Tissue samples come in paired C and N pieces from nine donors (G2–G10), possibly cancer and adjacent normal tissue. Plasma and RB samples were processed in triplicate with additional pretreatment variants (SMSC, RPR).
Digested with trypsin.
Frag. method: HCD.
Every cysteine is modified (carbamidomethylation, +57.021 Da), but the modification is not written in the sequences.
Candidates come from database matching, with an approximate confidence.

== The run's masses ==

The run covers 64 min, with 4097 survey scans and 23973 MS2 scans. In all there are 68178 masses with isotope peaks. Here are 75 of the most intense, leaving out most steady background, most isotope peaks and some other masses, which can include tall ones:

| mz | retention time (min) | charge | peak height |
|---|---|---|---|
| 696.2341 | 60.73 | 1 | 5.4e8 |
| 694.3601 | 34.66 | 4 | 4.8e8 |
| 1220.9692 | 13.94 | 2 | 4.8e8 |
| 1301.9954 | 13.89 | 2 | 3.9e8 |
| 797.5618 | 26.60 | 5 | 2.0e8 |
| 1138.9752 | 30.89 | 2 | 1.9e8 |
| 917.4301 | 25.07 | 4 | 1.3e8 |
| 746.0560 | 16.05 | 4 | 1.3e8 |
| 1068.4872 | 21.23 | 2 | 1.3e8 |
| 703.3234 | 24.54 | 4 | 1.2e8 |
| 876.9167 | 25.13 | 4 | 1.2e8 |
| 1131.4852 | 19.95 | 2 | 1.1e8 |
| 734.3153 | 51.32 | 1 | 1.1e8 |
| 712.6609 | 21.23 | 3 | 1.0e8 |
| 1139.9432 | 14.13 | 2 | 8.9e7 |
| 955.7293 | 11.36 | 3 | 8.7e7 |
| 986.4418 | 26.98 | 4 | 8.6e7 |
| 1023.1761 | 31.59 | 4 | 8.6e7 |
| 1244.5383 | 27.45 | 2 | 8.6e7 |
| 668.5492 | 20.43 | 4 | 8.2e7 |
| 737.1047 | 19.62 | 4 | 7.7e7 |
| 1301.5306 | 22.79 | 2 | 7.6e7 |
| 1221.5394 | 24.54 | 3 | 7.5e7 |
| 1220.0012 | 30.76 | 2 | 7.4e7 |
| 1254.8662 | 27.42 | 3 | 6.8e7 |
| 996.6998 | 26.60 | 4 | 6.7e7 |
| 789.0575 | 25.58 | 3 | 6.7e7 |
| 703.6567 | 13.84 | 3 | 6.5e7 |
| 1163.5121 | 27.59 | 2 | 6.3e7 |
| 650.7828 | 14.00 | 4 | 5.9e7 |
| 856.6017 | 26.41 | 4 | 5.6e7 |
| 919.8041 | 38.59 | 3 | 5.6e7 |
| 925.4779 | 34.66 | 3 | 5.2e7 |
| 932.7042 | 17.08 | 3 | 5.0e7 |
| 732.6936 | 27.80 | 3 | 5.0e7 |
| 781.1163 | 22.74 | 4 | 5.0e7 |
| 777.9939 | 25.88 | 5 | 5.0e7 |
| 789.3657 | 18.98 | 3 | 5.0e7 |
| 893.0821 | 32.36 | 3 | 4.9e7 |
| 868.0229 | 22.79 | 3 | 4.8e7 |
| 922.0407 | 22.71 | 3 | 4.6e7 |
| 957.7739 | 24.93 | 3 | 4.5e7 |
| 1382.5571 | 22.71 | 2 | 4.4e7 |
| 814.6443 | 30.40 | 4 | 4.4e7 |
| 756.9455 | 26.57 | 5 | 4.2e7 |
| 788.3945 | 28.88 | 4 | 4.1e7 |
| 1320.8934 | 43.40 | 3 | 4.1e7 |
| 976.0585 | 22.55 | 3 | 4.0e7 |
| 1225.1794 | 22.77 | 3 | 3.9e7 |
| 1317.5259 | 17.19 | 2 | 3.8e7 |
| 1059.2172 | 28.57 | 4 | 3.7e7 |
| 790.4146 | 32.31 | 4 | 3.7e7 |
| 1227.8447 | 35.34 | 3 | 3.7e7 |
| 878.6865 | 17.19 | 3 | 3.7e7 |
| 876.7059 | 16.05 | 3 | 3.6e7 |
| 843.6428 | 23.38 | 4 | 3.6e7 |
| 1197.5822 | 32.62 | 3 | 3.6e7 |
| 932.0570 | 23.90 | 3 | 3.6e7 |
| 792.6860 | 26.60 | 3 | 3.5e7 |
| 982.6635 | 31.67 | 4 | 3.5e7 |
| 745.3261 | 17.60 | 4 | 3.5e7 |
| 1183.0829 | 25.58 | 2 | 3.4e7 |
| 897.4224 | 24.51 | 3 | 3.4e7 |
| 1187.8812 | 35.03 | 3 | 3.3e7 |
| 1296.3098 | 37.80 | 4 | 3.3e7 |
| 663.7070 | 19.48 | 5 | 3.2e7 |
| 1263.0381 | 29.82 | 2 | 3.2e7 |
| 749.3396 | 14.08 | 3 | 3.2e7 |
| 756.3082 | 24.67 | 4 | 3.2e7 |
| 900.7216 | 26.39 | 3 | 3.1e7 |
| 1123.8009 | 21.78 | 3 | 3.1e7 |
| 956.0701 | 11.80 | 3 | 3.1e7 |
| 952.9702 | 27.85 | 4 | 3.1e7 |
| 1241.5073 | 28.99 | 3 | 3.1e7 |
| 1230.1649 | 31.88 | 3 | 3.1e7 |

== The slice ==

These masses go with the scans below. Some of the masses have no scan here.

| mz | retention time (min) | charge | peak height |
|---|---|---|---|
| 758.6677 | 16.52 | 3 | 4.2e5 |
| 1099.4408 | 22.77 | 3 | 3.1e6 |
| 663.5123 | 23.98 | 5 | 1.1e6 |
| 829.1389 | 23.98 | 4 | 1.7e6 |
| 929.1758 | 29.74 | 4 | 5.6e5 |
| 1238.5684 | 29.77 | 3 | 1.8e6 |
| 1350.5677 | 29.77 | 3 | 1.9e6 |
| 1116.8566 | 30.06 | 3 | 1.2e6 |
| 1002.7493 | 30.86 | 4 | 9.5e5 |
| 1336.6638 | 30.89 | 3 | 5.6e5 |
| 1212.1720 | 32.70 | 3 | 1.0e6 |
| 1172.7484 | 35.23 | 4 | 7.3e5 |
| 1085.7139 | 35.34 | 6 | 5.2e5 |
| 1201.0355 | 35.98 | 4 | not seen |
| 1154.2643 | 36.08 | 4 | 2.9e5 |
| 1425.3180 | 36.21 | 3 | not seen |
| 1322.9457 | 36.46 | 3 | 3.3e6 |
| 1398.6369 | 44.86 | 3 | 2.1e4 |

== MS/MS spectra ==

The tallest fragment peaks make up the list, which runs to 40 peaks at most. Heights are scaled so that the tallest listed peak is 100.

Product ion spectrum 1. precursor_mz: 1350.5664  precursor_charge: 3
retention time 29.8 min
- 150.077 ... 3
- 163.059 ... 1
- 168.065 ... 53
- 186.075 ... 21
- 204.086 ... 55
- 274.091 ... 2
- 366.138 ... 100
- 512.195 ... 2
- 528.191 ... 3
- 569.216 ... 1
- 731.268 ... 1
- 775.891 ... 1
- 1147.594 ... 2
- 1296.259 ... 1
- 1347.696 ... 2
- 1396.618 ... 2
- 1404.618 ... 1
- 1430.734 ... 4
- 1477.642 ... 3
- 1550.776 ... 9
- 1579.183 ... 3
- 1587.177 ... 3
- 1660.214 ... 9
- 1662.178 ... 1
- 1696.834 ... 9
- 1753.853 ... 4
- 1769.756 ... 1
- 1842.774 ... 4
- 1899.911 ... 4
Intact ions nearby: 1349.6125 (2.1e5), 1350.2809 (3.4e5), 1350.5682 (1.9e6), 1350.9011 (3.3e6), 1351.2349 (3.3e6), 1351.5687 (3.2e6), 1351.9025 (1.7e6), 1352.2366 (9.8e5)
Fragment matches: none
Suggested sequence: no peptide assigned

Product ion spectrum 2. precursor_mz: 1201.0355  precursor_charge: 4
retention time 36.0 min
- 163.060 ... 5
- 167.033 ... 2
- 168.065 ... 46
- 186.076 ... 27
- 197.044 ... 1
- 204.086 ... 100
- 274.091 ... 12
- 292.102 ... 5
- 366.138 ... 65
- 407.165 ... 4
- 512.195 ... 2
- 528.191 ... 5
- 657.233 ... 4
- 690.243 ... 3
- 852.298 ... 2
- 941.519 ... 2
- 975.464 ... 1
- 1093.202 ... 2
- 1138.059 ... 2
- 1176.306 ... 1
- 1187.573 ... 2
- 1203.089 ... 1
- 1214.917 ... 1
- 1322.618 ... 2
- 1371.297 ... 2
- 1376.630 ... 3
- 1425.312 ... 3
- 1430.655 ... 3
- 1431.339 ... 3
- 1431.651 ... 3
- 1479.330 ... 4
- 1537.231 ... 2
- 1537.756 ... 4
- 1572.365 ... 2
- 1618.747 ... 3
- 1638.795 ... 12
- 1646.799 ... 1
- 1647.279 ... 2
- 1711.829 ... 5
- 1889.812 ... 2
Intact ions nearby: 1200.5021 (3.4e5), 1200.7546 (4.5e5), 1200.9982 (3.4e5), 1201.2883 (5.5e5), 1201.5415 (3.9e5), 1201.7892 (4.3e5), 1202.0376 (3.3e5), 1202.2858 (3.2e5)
Fragment matches: none
Suggested sequence: unidentified

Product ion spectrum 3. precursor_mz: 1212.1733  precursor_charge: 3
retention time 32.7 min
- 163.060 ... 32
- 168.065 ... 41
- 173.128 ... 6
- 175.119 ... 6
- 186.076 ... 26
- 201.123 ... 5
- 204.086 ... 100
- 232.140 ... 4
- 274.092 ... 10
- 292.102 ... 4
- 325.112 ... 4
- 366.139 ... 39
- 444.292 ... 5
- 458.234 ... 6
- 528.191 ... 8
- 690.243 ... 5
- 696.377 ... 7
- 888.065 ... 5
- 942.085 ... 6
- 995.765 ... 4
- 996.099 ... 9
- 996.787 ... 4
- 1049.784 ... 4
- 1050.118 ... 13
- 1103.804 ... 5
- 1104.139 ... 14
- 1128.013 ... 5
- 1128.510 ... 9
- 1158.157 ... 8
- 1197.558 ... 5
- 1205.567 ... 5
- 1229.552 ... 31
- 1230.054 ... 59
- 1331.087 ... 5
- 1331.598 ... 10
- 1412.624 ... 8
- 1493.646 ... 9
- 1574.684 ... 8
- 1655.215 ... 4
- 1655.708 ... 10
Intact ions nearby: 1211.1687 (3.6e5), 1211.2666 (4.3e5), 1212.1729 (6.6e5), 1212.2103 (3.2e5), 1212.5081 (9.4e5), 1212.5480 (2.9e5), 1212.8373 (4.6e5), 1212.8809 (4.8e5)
Fragment matches: 168.07 is oxonium HexNAc-2H2O, 173.13 is a2, 175.12 is y1, 186.08 is oxonium HexNAc-H2O, 201.12 is b2, 204.09 is oxonium HexNAc, 232.14 is y2, 366.14 is oxonium HexHexNAc, 444.29 is y4, 528.19 is oxonium Hex2HexNAc, 696.38 is y6, 995.77 is Y4+++, 996.10 is Y4+++ iso1, 1049.78 is Y5+++, 1050.12 is Y5+++ iso1, 1128.01 is Y0++, 1128.51 is Y0++ iso1, 1229.55 is Y1++, 1230.05 is Y1++ iso1, 1331.09 is Y2++, 1331.60 is Y2++ iso1
Suggested sequence: VTTYCNETM[Oxidation]TGWVHDVLGR carrying about 1378 Da of N-glycan of unsettled composition, taking the precursor as the M+1 isotope peak (good)

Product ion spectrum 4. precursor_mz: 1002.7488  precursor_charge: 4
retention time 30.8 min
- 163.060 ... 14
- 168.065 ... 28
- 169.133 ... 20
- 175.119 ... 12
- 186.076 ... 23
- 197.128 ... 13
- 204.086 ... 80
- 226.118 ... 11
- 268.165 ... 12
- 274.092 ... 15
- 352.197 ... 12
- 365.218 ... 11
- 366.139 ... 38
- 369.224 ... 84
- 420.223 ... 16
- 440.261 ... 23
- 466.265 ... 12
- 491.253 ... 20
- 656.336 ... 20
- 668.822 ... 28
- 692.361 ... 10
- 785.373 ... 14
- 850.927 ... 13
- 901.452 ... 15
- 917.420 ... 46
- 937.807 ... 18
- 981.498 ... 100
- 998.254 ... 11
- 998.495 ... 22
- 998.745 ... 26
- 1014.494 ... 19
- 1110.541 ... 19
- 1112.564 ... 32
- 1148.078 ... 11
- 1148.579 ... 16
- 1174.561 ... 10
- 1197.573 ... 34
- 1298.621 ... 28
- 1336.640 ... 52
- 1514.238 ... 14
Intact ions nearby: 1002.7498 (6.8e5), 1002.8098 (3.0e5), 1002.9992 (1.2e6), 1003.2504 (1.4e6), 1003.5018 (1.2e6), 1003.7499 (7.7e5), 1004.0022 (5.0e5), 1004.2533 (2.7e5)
Fragment matches: 169.13 is internal PV-CO, 175.12 is y1, 197.13 is internal PV, 226.12 is internal PQ, 268.17 is internal PAV, 352.20 is y3-NH3, 365.22 is internal PPAV, 369.22 is y3, 420.22 is internal QPPP, 440.26 is y4, 466.27 is internal PPAVT, 491.25 is y9++, 656.34 is y6, 668.82 is b13++, 785.37 is y7, 850.93 is b17++, 901.45 is b18++, 917.42 is b9, 981.50 is y9, 998.25 is precursor-H2O++++, 998.50 is precursor-NH3++++, 998.75 is precursor-NH3++++ iso1, 1110.54 is y10, 1112.56 is b22++, 1148.08 is b23++, 1148.58 is y33+++, 1197.57 is y11, 1298.62 is y12, 1336.64 is b13, 1514.24 is b30++
Suggested sequence: GGPQPQHSQPPPQPPAVTPEPVALSSQTSEPVESEAPPR (good)

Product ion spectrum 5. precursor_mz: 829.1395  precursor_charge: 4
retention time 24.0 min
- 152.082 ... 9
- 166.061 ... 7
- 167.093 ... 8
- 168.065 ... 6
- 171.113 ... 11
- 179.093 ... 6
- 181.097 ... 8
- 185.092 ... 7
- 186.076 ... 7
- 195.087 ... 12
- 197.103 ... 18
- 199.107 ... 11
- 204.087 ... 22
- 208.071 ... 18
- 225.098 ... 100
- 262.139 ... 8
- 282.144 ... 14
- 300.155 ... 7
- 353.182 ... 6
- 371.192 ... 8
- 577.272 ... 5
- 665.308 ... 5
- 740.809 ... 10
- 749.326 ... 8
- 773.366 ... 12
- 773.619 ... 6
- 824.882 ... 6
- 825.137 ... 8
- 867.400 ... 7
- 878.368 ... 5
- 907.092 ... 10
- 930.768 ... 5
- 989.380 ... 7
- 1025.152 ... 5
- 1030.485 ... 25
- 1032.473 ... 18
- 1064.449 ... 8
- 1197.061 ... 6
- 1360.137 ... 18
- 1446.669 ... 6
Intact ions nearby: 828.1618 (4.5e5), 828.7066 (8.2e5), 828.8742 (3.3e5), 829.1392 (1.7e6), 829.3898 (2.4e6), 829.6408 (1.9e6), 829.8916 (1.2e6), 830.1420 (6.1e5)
Fragment matches: 167.09 is internal GH-CO, 171.11 is internal PT-CO, 181.10 is internal PT-H2O, 195.09 is internal GH, 197.10 is a2, 199.11 is internal PT, 225.10 is b2, 262.14 is y2, 282.14 is internal PTT-H2O, 300.16 is internal PTT, 371.19 is internal PTTA, 577.27 is b6-H2O, 749.33 is y6, 824.88 is precursor-NH3++++, 825.14 is precursor-NH3++++ iso1, 878.37 is y7, 907.09 is y23+++, 930.77 is y24+++, 1030.49 is y27+++, 1032.47 is y17++, 1064.45 is y8, 1360.14 is y23++
Suggested sequence: SHPTTAPTETNIPQRPTPEGHWETQEEDK (good)

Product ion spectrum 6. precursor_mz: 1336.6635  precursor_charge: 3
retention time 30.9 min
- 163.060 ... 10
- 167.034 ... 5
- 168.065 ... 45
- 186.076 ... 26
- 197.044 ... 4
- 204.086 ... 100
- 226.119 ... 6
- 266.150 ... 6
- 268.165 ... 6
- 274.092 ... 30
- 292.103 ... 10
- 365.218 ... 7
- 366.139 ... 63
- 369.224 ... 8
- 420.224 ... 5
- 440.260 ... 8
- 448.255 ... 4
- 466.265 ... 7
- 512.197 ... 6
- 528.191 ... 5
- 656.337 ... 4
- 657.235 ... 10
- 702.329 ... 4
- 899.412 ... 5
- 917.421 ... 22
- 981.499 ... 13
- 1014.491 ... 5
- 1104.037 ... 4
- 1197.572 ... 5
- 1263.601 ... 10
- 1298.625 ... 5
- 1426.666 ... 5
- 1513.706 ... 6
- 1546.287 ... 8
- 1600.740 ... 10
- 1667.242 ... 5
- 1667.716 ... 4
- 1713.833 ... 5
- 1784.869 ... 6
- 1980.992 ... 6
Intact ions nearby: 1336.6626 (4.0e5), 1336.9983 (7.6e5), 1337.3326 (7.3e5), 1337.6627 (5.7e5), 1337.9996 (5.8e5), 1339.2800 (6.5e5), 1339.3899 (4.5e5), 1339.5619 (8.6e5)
The same neutral mass as scan 4, in a different charge state and at about the same time. Recurring here: that scan's b9, y3, y4, y6, y9, y11 and y12.
Fragment matches: 266.15 is internal PPA, 268.17 is internal PAV, 365.22 is internal PPAV, 369.22 is y3, 420.22 is internal QPPP, 440.26 is y4, 466.27 is internal PPAVT, 656.34 is y6, 702.33 is b7, 899.41 is b9-H2O, 917.42 is b9, 981.50 is y9, 1014.49 is b10, 1104.04 is y21++, 1197.57 is y11, 1298.63 is y12, 1426.67 is y13, 1513.71 is y14, 1546.29 is y30++, 1600.74 is y15, 1713.83 is y16, 1784.87 is y17, 1980.99 is y19
Suggested sequence: GGPQPQHSQPPPQPPAVTPEPVALSSQTSEPVESEAPPR (good)

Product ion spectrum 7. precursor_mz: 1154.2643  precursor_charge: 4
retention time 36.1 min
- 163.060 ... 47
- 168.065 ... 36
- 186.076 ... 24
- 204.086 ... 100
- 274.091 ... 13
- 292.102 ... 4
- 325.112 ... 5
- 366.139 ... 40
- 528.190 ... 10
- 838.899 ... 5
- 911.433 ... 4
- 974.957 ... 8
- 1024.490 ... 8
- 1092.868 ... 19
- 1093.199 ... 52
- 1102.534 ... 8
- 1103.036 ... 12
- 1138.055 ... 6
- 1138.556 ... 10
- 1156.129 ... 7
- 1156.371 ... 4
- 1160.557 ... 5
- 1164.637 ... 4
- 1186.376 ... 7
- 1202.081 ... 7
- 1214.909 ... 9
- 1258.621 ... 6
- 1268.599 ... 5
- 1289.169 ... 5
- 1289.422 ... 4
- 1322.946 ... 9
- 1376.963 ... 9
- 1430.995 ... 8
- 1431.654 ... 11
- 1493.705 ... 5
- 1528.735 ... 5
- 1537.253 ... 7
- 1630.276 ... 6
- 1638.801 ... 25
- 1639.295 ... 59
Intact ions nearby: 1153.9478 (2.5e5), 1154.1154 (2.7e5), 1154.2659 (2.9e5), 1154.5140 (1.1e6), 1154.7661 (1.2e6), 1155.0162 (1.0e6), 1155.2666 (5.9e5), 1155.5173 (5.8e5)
Fragment matches: 168.07 is oxonium HexNAc-2H2O, 186.08 is oxonium HexNAc-H2O, 204.09 is oxonium HexNAc, 366.14 is oxonium HexHexNAc, 528.19 is oxonium Hex2HexNAc, 974.96 is y17++, 1024.49 is y18++, 1092.87 is Y1+++, 1093.20 is Y1+++ iso1, 1102.53 is y20++, 1103.04 is y20++ iso1, 1138.06 is y21++, 1138.56 is y21++ iso1, 1160.56 is Y2+++, 1202.08 is y22++, 1258.62 is y23++, 1268.60 is Y4+++, 1537.25 is Y0++, 1638.80 is Y1++, 1639.30 is Y1++ iso1
Suggested sequence: VNGTWLQAGVVSWGEGCAQPNRPGIYTR, glycosylated (about 1541 Da of glycan, composition uncertain) (good)

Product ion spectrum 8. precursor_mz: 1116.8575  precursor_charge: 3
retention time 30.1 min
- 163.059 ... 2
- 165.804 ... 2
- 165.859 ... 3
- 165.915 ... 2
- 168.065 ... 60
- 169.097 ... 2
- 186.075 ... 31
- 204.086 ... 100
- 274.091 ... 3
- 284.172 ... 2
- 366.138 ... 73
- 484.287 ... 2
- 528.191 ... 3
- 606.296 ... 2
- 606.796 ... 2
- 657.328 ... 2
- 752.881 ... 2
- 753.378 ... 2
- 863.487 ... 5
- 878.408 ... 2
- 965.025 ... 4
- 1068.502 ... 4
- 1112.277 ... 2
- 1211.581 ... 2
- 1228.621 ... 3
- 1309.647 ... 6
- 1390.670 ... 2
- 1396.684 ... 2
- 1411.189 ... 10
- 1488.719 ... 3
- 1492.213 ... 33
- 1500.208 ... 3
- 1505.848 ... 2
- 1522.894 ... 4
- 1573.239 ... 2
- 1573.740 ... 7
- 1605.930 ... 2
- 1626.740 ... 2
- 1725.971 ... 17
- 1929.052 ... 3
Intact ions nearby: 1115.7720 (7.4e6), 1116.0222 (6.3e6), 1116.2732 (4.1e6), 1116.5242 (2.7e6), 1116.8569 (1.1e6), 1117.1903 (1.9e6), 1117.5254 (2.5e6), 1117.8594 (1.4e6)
Fragment matches: none
Suggested sequence: unassigned

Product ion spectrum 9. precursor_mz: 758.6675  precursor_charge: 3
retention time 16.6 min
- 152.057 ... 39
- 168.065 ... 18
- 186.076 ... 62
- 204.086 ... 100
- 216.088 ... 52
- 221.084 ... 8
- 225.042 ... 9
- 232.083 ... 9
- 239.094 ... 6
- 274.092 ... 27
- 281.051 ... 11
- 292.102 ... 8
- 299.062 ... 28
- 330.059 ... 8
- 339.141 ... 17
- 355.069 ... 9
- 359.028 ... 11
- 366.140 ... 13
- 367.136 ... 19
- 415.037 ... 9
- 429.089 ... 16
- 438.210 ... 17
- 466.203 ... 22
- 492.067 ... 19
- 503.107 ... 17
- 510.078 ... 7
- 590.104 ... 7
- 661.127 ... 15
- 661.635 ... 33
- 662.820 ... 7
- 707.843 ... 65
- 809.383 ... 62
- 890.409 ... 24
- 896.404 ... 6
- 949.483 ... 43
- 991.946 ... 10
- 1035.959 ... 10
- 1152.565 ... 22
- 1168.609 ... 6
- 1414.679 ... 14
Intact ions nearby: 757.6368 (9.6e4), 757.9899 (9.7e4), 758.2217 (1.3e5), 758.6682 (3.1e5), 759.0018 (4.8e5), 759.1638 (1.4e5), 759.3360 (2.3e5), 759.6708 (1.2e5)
Fragment matches: none
Suggested sequence: unassigned

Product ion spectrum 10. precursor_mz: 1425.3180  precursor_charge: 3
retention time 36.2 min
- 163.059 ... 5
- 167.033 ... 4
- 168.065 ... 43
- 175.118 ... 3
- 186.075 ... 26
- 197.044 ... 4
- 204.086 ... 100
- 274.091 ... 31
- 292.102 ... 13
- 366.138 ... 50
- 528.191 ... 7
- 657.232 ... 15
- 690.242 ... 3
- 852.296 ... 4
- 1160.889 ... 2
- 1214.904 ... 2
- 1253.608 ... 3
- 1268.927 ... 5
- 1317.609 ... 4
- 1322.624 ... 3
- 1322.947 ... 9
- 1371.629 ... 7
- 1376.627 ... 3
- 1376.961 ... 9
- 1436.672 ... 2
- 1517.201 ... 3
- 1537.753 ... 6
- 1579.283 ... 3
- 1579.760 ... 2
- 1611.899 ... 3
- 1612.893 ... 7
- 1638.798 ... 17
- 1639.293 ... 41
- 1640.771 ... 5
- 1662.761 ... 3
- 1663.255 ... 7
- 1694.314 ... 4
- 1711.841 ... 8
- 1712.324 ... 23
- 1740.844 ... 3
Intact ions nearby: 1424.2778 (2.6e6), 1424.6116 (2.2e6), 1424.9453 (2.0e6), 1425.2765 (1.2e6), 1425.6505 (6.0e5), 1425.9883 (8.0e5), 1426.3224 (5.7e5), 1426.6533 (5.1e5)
Fragment matches: none
Suggested sequence: unidentified

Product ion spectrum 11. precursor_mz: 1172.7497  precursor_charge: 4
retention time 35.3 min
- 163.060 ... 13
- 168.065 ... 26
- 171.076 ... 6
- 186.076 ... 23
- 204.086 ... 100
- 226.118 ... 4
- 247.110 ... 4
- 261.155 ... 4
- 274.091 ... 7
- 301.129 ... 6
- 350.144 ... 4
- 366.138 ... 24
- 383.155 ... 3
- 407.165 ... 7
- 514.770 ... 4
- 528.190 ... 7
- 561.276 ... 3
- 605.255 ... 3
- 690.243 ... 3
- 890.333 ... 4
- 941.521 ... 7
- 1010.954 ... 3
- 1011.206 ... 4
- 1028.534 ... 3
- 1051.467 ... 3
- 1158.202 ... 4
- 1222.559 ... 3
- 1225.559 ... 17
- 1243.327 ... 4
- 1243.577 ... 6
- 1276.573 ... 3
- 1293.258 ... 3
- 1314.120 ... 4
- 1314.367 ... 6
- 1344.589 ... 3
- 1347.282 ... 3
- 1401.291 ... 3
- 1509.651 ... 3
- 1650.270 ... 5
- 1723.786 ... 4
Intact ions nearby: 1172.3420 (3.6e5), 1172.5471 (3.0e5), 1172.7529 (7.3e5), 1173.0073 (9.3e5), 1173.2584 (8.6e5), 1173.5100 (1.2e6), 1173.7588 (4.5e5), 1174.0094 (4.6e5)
Fragment matches: none
Suggested sequence: unknown

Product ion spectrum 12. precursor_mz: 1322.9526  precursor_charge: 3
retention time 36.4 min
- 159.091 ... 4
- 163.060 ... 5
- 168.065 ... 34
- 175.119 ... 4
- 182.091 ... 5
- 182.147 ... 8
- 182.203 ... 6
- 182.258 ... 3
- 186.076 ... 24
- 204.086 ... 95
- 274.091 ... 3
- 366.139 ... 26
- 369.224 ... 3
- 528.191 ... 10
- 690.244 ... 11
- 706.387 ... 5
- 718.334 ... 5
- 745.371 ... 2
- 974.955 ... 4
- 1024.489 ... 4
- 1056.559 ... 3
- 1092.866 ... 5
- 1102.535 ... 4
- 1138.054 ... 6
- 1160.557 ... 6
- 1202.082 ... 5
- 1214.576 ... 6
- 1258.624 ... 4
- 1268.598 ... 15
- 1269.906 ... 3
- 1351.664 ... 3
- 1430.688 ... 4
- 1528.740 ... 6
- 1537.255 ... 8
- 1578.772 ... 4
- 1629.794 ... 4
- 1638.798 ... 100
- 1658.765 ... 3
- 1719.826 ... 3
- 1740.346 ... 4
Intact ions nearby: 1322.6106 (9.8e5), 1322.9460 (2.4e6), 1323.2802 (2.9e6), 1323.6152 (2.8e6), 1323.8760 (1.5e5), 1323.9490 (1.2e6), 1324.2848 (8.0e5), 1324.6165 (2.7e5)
Fragment matches: 159.09 is Imm-W, 168.07 is oxonium HexNAc-2H2O, 175.12 is y1, 186.08 is oxonium HexNAc-H2O, 204.09 is oxonium HexNAc, 366.14 is oxonium HexHexNAc, 528.19 is oxonium Hex2HexNAc, 706.39 is y6, 745.37 is y13++, 974.96 is y17++, 1024.49 is y18++, 1056.56 is y9-NH3, 1092.87 is Y1+++, 1102.54 is y20++, 1138.05 is y21++, 1160.56 is Y2+++, 1202.08 is y22++, 1214.58 is Y3+++, 1258.62 is y23++, 1268.60 is Y4+++, 1351.66 is y24++, 1430.69 is y26++, 1537.26 is Y0++, 1638.80 is Y1++, 1658.77 is y15-NH3, 1740.35 is Y2++
Suggested sequence: VN[Glycan:HexNAc2Hex3]GTWLQAGVVSWGEGCAQPNRPGIYTR via the M+1 peak (good)

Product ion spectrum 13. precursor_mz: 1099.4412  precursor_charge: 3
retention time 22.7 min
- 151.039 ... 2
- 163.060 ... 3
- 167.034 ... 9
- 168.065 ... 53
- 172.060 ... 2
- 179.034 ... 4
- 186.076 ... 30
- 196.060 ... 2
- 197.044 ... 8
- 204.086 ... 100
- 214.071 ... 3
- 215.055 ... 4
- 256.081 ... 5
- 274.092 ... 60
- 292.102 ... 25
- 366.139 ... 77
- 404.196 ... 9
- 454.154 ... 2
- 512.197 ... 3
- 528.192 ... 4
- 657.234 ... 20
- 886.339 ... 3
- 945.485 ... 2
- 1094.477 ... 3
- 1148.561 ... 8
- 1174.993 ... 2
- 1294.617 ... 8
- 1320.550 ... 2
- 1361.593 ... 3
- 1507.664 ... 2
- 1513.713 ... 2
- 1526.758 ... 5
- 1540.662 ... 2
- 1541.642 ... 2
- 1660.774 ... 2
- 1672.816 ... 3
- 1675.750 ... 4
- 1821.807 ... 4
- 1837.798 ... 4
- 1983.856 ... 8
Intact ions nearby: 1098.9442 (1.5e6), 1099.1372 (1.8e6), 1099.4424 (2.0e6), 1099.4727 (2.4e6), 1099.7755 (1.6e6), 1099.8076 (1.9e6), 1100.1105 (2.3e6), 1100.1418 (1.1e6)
Fragment matches: none
Suggested sequence: no reliable match

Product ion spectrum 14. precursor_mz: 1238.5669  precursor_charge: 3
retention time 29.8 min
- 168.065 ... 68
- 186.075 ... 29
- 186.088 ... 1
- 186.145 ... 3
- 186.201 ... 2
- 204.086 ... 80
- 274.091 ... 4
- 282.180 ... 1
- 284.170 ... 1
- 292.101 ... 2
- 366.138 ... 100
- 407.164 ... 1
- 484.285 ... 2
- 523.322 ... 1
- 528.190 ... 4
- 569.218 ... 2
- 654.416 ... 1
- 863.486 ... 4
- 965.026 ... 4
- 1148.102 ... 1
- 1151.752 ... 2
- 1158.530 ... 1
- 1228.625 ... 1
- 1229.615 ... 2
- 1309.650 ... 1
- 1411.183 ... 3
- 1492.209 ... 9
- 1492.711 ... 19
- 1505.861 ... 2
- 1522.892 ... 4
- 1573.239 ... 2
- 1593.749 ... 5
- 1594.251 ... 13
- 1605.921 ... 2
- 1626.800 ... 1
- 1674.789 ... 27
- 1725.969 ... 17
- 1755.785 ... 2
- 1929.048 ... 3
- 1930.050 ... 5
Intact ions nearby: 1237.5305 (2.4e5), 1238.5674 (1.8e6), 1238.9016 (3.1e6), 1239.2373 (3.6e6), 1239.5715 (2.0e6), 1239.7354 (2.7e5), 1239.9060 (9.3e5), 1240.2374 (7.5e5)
Fragment matches: 168.07 is oxonium HexNAc-2H2O, 186.08 is oxonium HexNAc-H2O, 204.09 is oxonium HexNAc, 282.18 is b3-H2O, 284.17 is y2, 366.14 is oxonium HexHexNAc, 484.29 is y4, 523.32 is b6-H2O, 528.19 is oxonium Hex2HexNAc, 654.42 is b7, 863.49 is Y1++, 965.03 is Y2++, 1522.89 is Y0, 1725.97 is Y1, 1929.05 is Y2, 1930.05 is Y2 iso1
Suggested sequence: VVTVAALGTNISIHK with an N-glycan of about 2191 Da, composition not settled (good)

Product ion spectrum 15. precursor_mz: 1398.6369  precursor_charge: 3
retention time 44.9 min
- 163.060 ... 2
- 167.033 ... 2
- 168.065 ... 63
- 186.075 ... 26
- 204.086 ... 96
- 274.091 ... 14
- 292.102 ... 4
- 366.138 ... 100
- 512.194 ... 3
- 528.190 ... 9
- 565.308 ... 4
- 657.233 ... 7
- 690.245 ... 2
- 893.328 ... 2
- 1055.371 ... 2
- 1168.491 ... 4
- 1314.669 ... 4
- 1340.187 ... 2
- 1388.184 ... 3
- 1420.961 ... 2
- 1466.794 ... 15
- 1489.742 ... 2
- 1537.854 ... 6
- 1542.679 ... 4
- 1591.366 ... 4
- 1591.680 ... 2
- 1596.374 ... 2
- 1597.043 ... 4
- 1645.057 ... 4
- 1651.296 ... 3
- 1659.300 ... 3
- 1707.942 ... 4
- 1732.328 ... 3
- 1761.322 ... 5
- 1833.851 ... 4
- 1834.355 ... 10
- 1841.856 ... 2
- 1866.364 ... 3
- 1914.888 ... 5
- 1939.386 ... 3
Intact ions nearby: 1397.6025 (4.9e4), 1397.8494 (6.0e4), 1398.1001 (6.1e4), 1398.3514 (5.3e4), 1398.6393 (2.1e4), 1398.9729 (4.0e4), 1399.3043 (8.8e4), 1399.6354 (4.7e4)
Fragment matches: none
Suggested sequence: none found

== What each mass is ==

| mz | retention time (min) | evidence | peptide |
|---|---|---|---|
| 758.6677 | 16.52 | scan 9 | unassigned |
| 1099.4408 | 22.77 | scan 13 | unassigned |
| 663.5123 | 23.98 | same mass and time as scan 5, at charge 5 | SHPTTAPTETNIPQRPTPEGHWETQEEDK |
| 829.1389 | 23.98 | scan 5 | SHPTTAPTETNIPQRPTPEGHWETQEEDK |
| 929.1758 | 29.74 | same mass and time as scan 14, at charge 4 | VVTVAALGTNISIHK plus an N-glycan near 2191 Da; its composition is open |
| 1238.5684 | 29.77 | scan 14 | VVTVAALGTNISIHK, glycosylated (about 2191 Da of glycan, composition uncertain) |
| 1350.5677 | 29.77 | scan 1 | unassigned |
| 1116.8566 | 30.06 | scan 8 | unassigned |
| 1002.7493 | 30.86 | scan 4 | GGPQPQHSQPPPQPPAVTPEPVALSSQTSEPVESEAPPR |
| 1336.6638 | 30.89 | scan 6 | GGPQPQHSQPPPQPPAVTPEPVALSSQTSEPVESEAPPR |
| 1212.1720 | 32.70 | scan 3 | VTTYCNETM[Oxidation]TGWVHDVLGR with an N-glycan of about 1378 Da, composition not settled, taking the precursor as the M+1 isotope peak |
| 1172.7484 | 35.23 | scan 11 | unassigned |
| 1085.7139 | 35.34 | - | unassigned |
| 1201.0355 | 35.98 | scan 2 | unassigned |
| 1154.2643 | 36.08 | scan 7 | VNGTWLQAGVVSWGEGCAQPNRPGIYTR carrying about 1541 Da of N-glycan of unsettled composition |
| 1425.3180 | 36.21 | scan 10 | unassigned |
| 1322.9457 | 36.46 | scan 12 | VN[Glycan:HexNAc2Hex3]GTWLQAGVVSWGEGCAQPNRPGIYTR via the M+1 peak |
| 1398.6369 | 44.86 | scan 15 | unassigned |